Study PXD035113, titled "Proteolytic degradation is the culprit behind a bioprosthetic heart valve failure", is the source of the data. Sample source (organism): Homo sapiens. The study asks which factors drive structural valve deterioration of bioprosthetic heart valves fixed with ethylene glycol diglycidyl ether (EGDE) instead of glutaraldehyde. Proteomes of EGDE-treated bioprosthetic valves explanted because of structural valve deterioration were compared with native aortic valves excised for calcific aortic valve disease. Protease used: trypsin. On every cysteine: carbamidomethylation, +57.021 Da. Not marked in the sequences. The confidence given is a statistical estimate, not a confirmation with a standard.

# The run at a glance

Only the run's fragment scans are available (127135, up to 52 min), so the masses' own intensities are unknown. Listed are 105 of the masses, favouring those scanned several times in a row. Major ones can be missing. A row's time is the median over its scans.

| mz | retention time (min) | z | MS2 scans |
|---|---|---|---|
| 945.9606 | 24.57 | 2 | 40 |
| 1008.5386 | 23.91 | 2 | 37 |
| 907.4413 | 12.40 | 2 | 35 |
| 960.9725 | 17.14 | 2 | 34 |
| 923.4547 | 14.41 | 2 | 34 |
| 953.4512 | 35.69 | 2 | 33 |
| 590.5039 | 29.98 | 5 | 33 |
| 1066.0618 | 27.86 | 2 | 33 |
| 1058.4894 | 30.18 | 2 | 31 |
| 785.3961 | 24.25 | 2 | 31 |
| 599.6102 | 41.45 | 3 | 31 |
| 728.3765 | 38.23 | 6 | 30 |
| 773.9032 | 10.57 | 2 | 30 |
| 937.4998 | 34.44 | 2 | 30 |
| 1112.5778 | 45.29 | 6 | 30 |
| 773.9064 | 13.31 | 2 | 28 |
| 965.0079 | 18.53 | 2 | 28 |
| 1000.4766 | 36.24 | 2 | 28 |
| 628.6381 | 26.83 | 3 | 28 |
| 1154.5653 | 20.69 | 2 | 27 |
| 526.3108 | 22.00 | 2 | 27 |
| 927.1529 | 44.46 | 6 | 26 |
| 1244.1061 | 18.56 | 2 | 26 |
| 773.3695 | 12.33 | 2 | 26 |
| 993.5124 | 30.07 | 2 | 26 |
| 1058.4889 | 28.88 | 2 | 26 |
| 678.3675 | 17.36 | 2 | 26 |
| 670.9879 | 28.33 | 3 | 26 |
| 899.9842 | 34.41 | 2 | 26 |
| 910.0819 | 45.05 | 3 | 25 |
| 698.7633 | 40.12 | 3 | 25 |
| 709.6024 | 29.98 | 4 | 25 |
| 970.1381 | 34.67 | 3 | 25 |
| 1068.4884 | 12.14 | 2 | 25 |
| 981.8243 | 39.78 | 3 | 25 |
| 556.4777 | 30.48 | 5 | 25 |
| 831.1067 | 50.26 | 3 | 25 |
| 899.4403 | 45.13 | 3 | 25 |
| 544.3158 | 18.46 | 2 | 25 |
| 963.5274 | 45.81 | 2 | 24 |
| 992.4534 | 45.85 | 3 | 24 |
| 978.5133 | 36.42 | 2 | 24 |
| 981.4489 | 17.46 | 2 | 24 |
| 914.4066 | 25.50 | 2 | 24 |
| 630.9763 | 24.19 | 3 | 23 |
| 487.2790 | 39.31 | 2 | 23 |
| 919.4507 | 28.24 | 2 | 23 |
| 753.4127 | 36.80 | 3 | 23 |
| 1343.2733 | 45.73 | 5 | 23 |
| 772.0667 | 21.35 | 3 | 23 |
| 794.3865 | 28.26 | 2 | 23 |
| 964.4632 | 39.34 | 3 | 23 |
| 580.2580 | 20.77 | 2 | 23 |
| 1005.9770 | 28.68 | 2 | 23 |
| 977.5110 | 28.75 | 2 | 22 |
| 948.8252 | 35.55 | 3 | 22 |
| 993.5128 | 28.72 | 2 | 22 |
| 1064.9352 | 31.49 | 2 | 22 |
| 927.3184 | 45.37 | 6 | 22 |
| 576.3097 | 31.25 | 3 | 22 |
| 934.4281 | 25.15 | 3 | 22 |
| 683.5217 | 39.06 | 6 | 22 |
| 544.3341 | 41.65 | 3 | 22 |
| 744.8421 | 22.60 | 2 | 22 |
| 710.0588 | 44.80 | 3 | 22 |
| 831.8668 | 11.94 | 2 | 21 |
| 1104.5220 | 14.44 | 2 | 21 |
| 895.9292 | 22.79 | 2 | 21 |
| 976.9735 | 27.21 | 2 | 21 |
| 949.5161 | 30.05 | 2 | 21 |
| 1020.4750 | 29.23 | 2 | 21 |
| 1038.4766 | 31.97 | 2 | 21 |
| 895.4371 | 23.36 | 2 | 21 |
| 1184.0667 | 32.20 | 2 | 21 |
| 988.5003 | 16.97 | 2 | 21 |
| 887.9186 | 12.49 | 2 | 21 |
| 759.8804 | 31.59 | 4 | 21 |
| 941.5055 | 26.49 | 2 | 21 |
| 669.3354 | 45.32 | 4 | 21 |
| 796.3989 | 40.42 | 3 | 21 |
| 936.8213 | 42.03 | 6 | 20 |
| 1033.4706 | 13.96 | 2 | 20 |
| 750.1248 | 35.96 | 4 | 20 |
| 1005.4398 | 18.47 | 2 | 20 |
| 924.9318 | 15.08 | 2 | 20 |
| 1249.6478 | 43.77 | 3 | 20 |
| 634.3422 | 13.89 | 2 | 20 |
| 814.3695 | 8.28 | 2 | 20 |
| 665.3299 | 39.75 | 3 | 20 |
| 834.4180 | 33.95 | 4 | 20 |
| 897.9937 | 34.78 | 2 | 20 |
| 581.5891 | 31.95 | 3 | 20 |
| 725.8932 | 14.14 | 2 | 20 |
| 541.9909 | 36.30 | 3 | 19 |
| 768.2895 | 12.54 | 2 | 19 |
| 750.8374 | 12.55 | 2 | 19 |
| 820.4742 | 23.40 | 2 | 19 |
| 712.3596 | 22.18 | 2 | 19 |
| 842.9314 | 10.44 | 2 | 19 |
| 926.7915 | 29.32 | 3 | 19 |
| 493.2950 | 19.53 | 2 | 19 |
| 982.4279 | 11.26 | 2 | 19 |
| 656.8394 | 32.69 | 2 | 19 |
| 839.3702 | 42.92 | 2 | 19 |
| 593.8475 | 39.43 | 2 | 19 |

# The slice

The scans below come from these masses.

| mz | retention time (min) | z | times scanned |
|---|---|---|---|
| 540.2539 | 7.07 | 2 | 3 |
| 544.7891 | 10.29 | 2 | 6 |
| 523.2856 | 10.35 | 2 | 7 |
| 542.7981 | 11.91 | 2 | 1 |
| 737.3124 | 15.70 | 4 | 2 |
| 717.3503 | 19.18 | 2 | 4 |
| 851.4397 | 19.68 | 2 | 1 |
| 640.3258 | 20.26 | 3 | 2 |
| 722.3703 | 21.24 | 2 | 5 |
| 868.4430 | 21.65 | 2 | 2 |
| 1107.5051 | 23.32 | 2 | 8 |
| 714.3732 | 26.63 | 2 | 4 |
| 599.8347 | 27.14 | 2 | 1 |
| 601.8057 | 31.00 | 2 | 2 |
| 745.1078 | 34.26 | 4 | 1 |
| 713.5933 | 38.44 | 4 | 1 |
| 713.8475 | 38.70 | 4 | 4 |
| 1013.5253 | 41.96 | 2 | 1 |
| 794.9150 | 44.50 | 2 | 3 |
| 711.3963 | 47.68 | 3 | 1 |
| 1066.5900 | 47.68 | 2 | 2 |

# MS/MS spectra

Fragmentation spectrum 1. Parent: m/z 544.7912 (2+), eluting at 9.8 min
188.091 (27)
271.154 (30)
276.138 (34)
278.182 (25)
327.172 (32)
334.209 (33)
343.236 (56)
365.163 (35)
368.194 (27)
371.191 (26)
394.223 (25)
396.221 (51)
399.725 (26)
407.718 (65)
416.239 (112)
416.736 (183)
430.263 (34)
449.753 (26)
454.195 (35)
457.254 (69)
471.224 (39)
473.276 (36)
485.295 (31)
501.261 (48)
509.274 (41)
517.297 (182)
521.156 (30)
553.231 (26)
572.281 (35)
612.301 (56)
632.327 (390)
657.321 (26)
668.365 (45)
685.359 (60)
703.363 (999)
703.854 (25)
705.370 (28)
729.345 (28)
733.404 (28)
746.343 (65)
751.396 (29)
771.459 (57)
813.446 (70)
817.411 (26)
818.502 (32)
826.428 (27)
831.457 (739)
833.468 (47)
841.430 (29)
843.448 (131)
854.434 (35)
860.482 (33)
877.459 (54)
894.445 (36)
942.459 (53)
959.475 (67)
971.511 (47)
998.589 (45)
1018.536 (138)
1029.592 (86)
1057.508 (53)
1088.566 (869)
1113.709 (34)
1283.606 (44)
Hits: {"AWKADSSPVK": "99%"}
Fragment assignments: 343.24: y3; 430.26: y4; 517.30: y5; 632.33: y6; 703.36: y7; 831.46: y8; 416.24: y8^2+; 509.27: y9^2+; 457.25: b4; 572.28: b5; 746.34: b7; 942.46: b9; 685.36: y7-H2O; 813.45: y8-H2O; 407.72: y8-NH3^2+; 365.16: b7-NH3^2+; 1088.57: prec; 371.19: internal SSPV

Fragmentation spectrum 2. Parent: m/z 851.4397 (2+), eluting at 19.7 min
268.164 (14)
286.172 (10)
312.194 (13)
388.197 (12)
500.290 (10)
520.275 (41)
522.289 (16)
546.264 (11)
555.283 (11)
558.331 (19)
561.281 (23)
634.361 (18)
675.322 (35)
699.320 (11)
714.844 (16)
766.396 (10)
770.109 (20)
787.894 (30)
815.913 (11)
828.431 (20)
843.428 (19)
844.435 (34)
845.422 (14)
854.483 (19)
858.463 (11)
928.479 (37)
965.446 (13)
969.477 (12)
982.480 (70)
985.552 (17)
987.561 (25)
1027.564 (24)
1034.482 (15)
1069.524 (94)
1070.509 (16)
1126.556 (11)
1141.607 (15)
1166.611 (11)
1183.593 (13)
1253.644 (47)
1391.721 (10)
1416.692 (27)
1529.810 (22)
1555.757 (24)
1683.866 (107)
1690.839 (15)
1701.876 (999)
Hits: {"ATLYALSHAVNNYHK": "99%"}
Fragment assignments: 561.28: y4; 675.32: y5; 845.42: y7; 982.48: y8; 1069.52: y9; 1253.64: y11; 1416.69: y12; 1529.81: y13; 815.91: y14^2+; 286.17: b3; 520.28: b5; 928.48: b9; 1027.56: b10; 1141.61: b11; 1555.76: b14; 965.45: y8-NH3; 268.16: b3-H2O; 1701.88: prec

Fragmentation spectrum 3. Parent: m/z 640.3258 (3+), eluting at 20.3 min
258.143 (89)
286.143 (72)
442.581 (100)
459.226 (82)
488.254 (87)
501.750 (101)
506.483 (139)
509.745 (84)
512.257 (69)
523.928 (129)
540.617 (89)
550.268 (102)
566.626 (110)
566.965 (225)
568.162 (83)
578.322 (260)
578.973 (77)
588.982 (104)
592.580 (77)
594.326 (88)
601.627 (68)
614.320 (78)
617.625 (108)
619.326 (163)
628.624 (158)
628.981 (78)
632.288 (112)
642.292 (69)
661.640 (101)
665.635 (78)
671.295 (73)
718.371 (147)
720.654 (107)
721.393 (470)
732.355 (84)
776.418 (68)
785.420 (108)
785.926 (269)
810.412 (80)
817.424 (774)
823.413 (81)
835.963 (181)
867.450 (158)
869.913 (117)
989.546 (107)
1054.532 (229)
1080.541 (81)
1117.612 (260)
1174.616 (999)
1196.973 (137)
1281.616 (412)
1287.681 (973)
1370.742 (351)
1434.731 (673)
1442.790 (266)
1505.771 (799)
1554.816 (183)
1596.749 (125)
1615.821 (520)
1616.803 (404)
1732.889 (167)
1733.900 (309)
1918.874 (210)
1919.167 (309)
Hits: {"GEVQAM(+15.99)LGQSTEELRVR": "99%"}
Fragment assignments: 989.55: y8; 1117.61: y9; 1174.62: y10; 1287.68: y11; 1434.73: y12; 1505.77: y13; 817.42: y14^2+; 1732.89: y15; 286.14: b3; 1370.74: y12-CH4SO; 1615.82: y14-H2O; 1616.80: y14-NH3; 785.42: y14-CH4SO^2+; 258.14: a3; 1733.90: y15 isotope

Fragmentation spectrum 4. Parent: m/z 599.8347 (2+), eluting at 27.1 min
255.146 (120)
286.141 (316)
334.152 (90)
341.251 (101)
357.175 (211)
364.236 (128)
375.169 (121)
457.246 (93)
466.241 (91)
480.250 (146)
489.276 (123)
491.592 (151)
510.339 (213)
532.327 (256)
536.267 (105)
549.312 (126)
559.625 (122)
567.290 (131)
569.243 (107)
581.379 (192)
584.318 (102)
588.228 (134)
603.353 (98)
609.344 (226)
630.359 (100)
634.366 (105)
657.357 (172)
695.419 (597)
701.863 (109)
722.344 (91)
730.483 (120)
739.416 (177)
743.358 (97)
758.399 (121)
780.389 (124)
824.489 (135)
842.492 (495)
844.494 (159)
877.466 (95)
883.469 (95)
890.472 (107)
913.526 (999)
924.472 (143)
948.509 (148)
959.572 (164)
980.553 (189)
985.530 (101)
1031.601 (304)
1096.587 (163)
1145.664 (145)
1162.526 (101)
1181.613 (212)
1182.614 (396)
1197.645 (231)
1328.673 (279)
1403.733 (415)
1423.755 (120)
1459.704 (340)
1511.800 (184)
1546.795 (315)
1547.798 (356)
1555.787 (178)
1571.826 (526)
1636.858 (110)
Hits: {"DGLAFNALIHK": "99%"}
Fragment assignments: 510.34: y4; 581.38: y5; 695.42: y6; 842.49: y7; 913.53: y8; 286.14: b3; 357.18: b4; 364.24: internal LIH

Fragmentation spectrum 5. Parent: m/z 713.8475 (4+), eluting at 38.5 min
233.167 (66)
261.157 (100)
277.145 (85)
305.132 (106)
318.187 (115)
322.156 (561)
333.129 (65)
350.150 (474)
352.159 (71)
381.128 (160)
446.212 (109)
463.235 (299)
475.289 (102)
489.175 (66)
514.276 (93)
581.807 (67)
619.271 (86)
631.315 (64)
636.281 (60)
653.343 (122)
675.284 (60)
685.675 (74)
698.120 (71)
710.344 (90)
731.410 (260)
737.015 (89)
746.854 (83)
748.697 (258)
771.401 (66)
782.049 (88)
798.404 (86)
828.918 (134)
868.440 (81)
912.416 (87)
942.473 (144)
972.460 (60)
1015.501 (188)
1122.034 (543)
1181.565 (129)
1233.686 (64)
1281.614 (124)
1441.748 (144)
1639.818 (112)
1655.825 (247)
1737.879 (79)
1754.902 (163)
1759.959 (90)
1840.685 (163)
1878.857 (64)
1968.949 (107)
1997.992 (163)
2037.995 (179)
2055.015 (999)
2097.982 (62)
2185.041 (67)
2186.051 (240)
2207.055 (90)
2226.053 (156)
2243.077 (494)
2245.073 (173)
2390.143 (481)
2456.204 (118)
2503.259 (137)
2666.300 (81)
Hits: {"WYLFGMGNEVDVHAAFFHGQALTNK": "99%"}
Fragment assignments: 261.16: y2; 475.29: y4; 731.41: y7; 581.81: y10^2+; 1441.75: y13; 514.28: y14^3+; 1655.83: y15; 1754.90: y16; 942.47: y17^2+; 1997.99: y18; 2055.02: y19; 685.68: y19^3+; 2186.05: y20; 2243.08: y21; 1122.03: y21^2+; 2390.14: y22; 2666.30: y24; 350.15: b2; 463.24: b3; 1737.88: y16-NH3; 2038.00: y19-NH3; 2226.05: y21-NH3; 322.16: a2

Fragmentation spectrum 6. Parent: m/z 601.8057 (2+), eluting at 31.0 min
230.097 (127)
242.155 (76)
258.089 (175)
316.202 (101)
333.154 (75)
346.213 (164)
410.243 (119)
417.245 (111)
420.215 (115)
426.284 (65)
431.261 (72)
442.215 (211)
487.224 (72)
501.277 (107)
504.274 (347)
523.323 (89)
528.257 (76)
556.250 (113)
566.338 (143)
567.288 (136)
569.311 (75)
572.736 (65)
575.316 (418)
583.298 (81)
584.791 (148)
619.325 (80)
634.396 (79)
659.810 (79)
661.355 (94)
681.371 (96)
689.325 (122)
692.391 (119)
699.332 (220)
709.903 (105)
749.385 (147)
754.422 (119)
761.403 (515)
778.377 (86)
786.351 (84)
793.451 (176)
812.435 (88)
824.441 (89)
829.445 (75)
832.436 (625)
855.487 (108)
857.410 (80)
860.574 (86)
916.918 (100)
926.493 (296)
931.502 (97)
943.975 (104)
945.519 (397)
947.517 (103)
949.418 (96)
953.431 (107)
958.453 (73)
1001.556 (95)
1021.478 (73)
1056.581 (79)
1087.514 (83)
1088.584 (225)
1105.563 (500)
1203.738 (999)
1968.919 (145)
Hits: {"PCLAWASAQAK": "99%"}
Fragment assignments: 346.21: y3; 417.25: y4; 504.27: y5; 575.32: y6; 761.40: y7; 832.44: y8; 945.52: y9; 1105.56: y10; 258.09: b2; 442.22: b4; 699.33: b6; 786.35: b7; 857.41: b8; 1087.51: y10-H2O; 230.10: a2

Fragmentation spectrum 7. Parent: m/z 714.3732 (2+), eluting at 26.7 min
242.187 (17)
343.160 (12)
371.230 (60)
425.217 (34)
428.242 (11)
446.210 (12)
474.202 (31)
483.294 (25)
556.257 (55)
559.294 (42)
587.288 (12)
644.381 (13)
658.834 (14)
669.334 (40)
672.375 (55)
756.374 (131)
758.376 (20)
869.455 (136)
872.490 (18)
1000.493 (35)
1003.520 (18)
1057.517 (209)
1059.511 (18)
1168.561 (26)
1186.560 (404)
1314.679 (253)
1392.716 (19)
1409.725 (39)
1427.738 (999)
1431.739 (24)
Hits: {"LKEGMLSIMSYR": "99%"}
Fragment assignments: 425.22: y3; 556.26: y4; 669.33: y5; 756.37: y6; 869.46: y7; 1000.49: y8; 1057.52: y9; 1186.56: y10; 1314.68: y11; 242.19: b2; 371.23: b3; 428.24: b4; 559.29: b5; 672.38: b6; 872.49: b8; 1003.52: b9; 1168.56: y10-H2O; 644.38: a6; 1427.74: prec; 446.21: internal KEGM

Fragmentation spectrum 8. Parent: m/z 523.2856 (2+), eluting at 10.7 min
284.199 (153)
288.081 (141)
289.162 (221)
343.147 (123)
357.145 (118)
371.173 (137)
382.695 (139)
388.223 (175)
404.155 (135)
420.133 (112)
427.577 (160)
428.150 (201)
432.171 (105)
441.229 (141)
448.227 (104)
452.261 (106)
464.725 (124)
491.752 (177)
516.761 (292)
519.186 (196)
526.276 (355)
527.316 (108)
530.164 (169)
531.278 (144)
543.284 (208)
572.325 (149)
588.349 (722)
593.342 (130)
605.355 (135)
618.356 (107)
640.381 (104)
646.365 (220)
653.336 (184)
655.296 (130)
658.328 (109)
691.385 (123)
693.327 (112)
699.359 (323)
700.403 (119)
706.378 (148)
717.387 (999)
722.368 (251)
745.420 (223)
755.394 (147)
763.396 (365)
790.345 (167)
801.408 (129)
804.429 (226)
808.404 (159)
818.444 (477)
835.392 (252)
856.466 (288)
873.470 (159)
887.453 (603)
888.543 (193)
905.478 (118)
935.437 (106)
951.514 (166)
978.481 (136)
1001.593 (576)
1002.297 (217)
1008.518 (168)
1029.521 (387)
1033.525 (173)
Hits: {"LQSESLVNR": "95%"}
Fragment assignments: 289.16: y2; 388.22: y3; 588.35: y5; 717.39: y6; 804.43: y7; 658.33: b6

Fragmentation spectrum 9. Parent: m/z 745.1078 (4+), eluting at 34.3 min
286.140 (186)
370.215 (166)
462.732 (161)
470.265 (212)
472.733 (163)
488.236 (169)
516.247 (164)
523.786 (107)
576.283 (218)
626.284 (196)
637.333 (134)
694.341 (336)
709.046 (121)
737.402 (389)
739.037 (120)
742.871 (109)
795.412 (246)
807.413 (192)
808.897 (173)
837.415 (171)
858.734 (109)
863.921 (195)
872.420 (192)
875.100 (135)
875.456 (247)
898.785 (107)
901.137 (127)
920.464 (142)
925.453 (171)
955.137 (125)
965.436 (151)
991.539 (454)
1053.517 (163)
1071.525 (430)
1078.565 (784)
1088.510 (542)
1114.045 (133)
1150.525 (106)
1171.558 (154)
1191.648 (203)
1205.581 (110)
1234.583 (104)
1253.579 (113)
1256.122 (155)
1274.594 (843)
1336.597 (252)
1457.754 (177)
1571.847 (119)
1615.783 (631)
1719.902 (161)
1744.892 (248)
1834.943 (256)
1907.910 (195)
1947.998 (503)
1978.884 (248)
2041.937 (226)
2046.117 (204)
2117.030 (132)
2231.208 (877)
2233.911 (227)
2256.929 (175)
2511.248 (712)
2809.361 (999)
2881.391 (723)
Hits: {"SSHVGGTLGQFYQEVLWGSPAASDDGRR": "90%"}
Fragment assignments: 472.73: y9^2+; 516.25: y10^2+; 1088.51: y11; 1274.59: y12; 694.34: y13^2+; 1615.78: y15; 872.42: y16^2+; 837.42: y23^3+; 626.28: b7; 462.73: b10^2+; 1071.53: b11; 1234.58: b12; 863.92: y16-NH3^2+; 1053.52: b11-H2O; 1171.56: b23-H2O^2+; 470.27: internal QEVL

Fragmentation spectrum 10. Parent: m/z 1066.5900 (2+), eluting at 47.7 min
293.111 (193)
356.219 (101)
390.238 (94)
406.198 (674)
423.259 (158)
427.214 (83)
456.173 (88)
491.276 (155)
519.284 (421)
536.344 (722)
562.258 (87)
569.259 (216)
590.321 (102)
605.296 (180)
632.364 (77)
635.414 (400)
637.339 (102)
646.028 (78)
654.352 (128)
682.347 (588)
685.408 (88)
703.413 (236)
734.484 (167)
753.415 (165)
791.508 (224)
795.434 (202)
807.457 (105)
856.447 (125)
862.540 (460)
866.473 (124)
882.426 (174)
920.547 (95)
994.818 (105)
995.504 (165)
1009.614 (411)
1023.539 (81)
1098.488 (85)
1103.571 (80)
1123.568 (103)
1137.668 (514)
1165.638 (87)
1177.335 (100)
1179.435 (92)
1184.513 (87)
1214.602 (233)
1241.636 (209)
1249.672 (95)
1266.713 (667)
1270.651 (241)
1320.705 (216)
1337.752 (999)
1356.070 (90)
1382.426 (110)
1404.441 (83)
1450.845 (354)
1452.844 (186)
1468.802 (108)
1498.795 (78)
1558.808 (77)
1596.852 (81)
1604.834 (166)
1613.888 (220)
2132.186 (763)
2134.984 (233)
Hits: {"YELLYLAEQFAGVVLYLK": "99%"}
Fragment assignments: 423.26: y3; 536.34: y4; 635.41: y5; 734.48: y6; 791.51: y7; 862.54: y8; 1009.61: y9; 1137.67: y10; 1266.71: y11; 1337.75: y12; 1450.85: y13; 1613.89: y14; 807.46: y14^2+; 920.55: y16^2+; 293.11: b2; 406.20: b3; 519.28: b4; 682.35: b5; 795.43: b6; 866.47: b7; 995.50: b8; 1123.57: b9; 1270.65: b10; 1596.85: b14; 1249.67: y11-NH3; 1320.71: y12-NH3; 654.35: a5; 2132.19: prec; 356.22: internal ELL; 390.24: internal LLY

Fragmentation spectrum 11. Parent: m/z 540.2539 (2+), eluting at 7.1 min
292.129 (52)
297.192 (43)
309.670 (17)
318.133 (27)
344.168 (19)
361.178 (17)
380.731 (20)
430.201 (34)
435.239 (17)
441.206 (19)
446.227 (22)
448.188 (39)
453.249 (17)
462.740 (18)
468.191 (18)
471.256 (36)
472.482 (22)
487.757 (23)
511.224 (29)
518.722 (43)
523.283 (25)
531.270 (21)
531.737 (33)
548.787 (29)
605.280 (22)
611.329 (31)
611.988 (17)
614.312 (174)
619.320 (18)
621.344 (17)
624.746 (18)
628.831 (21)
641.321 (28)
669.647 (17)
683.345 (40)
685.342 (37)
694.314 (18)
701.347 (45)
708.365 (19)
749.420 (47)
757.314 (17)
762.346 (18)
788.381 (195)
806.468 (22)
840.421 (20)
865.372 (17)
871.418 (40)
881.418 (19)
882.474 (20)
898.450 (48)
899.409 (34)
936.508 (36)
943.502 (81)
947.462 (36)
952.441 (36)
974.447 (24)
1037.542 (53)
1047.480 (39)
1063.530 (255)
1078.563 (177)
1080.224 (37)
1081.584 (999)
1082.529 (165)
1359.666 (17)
Hits: {"YQSSPAKPDS": "99%"}
Fragment assignments: 318.13: y3; 446.23: y4; 614.31: y6; 701.35: y7; 788.38: y8; 292.13: b2; 974.45: b9; 683.35: y7-H2O; 899.41: y9-NH3; 448.19: b4-H2O; 531.74: prec-NH3^2+

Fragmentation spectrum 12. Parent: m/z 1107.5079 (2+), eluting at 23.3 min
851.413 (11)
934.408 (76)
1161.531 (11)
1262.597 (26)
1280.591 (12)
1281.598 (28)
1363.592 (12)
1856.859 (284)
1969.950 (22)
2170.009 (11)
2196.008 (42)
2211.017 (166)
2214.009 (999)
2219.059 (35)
Hits: {"EDIPPADLSDQVPDTESETR": "90%"}
Fragment assignments: 934.41: y8; 1161.53: y10; 1363.59: y12; 1856.86: y17; 1969.95: y18; 851.41: b8; 1280.59: b12; 1262.60: b12-H2O; 2214.01: prec

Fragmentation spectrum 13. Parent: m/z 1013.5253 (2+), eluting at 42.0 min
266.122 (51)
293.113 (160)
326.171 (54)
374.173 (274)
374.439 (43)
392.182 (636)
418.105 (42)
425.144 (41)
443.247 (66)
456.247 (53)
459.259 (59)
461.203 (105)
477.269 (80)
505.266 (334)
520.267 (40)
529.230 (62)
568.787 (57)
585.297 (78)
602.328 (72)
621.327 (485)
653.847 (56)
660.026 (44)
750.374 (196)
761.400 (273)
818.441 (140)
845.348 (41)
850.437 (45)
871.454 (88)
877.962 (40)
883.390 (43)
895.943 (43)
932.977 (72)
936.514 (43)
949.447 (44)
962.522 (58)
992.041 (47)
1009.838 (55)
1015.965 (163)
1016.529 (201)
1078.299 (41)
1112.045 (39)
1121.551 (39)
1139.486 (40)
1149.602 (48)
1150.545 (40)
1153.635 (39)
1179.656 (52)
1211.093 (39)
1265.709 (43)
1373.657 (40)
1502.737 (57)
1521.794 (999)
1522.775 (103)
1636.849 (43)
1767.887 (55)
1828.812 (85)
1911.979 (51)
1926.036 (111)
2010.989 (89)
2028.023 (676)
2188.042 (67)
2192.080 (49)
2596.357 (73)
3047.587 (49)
Hits: {"EYVLPSFEVIVEPTEKF": "90%"}
Fragment assignments: 621.33: y5; 750.37: y6; 962.52: y8; 1521.79: y13; 761.40: y13^2+; 293.11: b2; 392.18: b3; 505.27: b4; 602.33: b5; 374.17: b3-H2O; 326.17: internal VEP; 456.25: internal PTEK; 461.20: internal PSFE

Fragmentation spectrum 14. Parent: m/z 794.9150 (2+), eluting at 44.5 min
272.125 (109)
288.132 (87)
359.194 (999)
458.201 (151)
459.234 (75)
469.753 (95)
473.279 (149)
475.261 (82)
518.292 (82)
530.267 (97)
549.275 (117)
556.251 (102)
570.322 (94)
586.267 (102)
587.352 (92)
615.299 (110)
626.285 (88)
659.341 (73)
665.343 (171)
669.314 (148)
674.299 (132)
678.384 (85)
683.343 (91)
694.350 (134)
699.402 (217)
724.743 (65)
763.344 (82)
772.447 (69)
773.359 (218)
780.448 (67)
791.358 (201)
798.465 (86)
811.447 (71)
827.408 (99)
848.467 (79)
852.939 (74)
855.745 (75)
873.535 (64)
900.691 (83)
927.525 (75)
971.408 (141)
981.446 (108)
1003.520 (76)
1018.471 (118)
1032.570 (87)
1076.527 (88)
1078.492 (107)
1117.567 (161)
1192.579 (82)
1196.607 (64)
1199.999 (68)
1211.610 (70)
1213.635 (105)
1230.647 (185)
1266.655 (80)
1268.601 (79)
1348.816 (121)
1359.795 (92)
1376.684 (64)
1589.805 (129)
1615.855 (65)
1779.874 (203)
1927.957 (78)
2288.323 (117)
Hits: {"VDDGVASFVLNLPSGV": "90%"}
Fragment assignments: 359.19: y4; 699.40: y7; 798.47: y8; 1032.57: y10; 791.36: b8; 1003.52: b10; 1117.57: b11; 1230.65: b12; 780.45: y8-H2O; 927.53: y9-H2O; 626.29: b7-H2O; 773.36: b8-H2O; 272.13: internal DGV

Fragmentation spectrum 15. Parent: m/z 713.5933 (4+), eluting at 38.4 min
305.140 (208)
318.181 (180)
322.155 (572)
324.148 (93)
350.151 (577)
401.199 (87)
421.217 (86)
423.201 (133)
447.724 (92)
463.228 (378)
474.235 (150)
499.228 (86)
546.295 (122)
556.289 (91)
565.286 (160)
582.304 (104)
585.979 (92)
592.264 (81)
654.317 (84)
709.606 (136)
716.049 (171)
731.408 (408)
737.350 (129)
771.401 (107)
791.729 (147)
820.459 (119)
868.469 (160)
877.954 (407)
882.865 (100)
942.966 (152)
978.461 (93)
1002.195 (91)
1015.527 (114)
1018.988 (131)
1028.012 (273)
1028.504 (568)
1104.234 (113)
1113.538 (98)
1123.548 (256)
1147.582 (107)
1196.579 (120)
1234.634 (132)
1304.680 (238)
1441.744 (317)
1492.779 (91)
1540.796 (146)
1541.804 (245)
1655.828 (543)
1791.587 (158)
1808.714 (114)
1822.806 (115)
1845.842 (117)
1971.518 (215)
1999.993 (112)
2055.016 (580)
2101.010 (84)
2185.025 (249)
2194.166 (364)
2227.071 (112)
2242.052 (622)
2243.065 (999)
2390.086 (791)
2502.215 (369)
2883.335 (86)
Hits: no peptide assigned

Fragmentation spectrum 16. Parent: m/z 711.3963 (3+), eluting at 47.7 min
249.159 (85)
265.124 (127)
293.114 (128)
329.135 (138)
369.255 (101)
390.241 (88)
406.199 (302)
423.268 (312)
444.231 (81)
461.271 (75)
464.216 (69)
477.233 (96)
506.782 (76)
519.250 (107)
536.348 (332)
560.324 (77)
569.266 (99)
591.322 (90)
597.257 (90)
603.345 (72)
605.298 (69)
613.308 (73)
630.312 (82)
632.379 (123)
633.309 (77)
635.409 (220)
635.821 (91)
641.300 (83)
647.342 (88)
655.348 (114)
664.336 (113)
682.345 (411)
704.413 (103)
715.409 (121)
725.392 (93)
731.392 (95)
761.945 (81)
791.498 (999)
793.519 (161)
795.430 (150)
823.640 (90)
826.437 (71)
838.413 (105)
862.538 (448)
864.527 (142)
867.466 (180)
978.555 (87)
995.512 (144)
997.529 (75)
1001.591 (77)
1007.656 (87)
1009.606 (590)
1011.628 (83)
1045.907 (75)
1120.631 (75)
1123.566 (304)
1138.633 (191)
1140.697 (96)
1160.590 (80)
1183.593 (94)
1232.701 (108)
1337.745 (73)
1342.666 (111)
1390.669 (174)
Same neutral mass as scan 10, in a different charge state and at about the same time. Recurring here: that scan's b9, y3, y4, y5, y7, y8, y9 and y12.
Hits: {"YELLYLAEQFAGVVLYLK": "99%"}
Fragment assignments: 423.27: y3; 536.35: y4; 635.41: y5; 791.50: y7; 862.54: y8; 1009.61: y9; 1337.75: y12; 293.11: b2; 406.20: b3; 682.35: b5; 795.43: b6; 995.51: b8; 1123.57: b9; 1120.63: y10-NH3; 664.34: b5-H2O; 390.24: internal LLY; 477.23: internal YLAE

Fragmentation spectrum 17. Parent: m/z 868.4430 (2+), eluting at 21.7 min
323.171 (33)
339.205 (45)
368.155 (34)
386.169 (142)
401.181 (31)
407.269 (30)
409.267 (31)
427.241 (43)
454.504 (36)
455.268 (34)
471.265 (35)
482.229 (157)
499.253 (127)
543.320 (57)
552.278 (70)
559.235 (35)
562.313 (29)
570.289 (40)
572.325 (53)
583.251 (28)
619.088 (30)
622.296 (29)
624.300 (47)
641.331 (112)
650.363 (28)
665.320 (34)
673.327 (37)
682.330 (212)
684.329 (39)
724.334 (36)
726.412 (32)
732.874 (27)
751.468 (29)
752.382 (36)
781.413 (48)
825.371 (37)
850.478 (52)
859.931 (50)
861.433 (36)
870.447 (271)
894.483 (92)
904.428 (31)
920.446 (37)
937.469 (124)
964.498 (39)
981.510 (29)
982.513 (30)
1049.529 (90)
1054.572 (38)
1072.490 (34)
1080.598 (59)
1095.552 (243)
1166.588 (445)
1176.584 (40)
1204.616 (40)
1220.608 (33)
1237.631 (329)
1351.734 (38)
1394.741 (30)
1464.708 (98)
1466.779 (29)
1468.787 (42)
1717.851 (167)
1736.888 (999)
Hits: {"DGVNLAANSLVESGHPR": "99%"}
Fragment assignments: 682.33: y6; 894.48: y8; 981.51: y9; 1095.55: y10; 1166.59: y11; 1237.63: y12; 732.87: y14^2+; 386.17: b4; 499.25: b5; 570.29: b6; 641.33: b7; 1054.57: b11; 1464.71: b15; 964.50: y9-NH3; 1220.61: y12-NH3; 368.16: b4-H2O; 482.23: b5-NH3; 552.28: b6-H2O; 624.30: b7-NH3; 825.37: b9-NH3; 937.47: b10-H2O; 724.33: b15-NH3^2+; 859.93: prec-NH3^2+; 982.51: y9 isotope

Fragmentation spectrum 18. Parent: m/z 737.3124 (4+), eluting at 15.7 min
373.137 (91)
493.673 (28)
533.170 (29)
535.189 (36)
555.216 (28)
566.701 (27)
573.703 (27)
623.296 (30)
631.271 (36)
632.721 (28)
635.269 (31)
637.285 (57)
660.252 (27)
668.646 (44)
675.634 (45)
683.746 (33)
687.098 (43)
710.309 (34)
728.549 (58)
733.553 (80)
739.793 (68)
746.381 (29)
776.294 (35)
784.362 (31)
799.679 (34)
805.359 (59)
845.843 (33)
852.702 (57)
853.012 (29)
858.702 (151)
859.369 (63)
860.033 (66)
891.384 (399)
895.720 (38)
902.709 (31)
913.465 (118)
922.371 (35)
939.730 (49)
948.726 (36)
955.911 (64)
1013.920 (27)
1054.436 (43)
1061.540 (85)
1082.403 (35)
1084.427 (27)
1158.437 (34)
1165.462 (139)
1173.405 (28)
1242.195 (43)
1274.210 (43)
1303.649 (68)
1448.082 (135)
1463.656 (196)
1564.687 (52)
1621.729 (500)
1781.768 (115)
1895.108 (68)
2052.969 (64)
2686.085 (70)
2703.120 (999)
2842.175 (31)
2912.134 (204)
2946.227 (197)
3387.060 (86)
Hits: {"DQECDKFNQCGTCNEFKECHAIR": "90%"}
Fragment assignments: 913.47: y7; 1303.65: y10; 1463.66: y11; 1564.69: y12; 1621.73: y13; 1781.77: y14; 891.38: y14^2+; 637.29: y15^3+; 805.36: y19^3+; 858.70: y20^3+; 2703.12: y21; 373.14: b3; 533.17: b4; 776.29: b6; 1165.46: b9; 2686.09: y21-NH3; 2946.23: prec

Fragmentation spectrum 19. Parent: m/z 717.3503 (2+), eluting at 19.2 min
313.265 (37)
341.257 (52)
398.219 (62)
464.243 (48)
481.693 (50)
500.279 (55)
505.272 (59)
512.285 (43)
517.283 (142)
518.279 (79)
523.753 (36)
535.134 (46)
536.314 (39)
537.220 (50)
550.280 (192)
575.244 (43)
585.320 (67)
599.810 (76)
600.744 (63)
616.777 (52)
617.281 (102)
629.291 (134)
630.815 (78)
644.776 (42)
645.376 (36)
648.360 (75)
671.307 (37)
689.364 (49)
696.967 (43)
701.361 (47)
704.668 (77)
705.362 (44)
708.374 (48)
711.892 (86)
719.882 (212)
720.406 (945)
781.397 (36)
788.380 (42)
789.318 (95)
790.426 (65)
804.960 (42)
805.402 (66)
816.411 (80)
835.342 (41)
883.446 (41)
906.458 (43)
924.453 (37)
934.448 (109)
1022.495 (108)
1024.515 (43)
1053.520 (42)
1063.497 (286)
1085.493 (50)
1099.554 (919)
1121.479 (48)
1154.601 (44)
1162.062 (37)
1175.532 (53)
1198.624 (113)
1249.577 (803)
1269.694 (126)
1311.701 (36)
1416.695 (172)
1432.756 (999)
Hits: {"ALWEECKPCLK": "99%"}
Fragment assignments: 517.28: y4; 645.38: y5; 805.40: y6; 934.45: y7; 1063.50: y8; 1249.58: y9; 629.29: b5; 789.32: b6; 788.38: y6-NH3; 616.78: y9-NH3^2+

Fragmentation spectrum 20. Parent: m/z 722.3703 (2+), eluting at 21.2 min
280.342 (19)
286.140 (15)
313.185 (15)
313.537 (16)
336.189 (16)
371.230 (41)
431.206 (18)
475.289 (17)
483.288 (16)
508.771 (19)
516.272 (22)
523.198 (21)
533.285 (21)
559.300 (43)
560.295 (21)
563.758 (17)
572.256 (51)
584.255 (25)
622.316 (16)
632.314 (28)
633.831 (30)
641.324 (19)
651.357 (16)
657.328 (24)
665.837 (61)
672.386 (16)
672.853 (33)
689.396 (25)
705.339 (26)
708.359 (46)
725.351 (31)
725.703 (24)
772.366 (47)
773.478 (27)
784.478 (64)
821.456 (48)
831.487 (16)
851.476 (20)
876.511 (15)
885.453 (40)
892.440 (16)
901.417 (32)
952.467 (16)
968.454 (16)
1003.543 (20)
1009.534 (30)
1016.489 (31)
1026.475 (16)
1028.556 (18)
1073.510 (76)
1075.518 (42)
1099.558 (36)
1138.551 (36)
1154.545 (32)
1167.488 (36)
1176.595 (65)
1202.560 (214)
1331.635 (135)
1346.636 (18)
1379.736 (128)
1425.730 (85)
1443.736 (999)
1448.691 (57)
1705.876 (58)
Against scan 7, the neutral mass is about 15.99 Da heavier. The peaks in common include scan 7's b3, b5 and b6. Shifted by that mass: that scan's y4 to 572.26, y6 to 772.37, y7 to 885.45, y8 to 1016.49, y9 to 1073.51.
Hits: {"LKEGMLSIM(+15.99)SYR": "99%"}
Fragment assignments: 572.26: y4; 772.37: y6; 885.45: y7; 1016.49: y8; 1073.51: y9; 1202.56: y10; 665.84: y11^2+; 371.23: b3; 559.30: b5; 672.39: b6; 821.46: y7-CH4SO; 633.83: y11-CH4SO^2+; 657.33: y11-NH3^2+; 1443.74: prec

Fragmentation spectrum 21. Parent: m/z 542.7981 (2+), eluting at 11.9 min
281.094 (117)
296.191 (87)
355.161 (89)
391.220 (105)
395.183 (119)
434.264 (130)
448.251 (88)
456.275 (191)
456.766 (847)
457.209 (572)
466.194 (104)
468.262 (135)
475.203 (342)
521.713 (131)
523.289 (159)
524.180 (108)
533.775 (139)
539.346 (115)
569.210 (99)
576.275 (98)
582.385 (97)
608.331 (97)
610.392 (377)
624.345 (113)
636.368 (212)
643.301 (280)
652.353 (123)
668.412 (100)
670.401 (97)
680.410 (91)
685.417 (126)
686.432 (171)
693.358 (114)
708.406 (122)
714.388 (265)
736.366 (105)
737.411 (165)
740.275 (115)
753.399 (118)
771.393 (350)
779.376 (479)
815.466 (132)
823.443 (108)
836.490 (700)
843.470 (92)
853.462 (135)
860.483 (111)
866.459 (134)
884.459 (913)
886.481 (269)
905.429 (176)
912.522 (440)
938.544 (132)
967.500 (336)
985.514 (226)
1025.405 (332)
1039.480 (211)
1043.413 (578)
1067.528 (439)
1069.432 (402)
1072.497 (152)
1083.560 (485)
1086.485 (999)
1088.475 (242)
Hits: {"VTIKPAPETE": "99%"}
Fragment assignments: 475.20: y4; 643.30: y6; 771.39: y7; 884.46: y8; 985.51: y9; 539.35: b5; 610.39: b6; 836.49: b8; 866.46: y8-H2O; 967.50: y9-H2O; 296.19: b3-H2O

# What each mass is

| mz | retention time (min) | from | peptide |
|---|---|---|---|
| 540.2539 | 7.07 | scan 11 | YQSSPAKPDS |
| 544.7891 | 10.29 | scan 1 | AWKADSSPVK |
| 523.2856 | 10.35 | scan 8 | LQSESLVNR |
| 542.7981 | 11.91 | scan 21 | VTIKPAPETE |
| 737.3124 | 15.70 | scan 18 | DQECDKFNQCGTCNEFKECHAIR |
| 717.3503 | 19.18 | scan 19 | ALWEECKPCLK |
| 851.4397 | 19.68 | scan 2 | ATLYALSHAVNNYHK |
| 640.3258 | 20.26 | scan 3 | GEVQAM(+15.99)LGQSTEELRVR |
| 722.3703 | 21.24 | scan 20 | LKEGMLSIM(+15.99)SYR |
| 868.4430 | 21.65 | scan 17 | DGVNLAANSLVESGHPR |
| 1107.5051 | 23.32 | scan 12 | EDIPPADLSDQVPDTESETR |
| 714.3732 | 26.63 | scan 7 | LKEGMLSIMSYR |
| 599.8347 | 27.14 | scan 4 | DGLAFNALIHK |
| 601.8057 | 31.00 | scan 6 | PCLAWASAQAK |
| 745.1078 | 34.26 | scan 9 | SSHVGGTLGQFYQEVLWGSPAASDDGRR |
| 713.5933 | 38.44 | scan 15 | no label |
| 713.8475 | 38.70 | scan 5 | WYLFGMGNEVDVHAAFFHGQALTNK |
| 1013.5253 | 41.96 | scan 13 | EYVLPSFEVIVEPTEKF |
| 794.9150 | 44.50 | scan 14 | VDDGVASFVLNLPSGV |
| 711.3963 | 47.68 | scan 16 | YELLYLAEQFAGVVLYLK |
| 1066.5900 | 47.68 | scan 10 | YELLYLAEQFAGVVLYLK |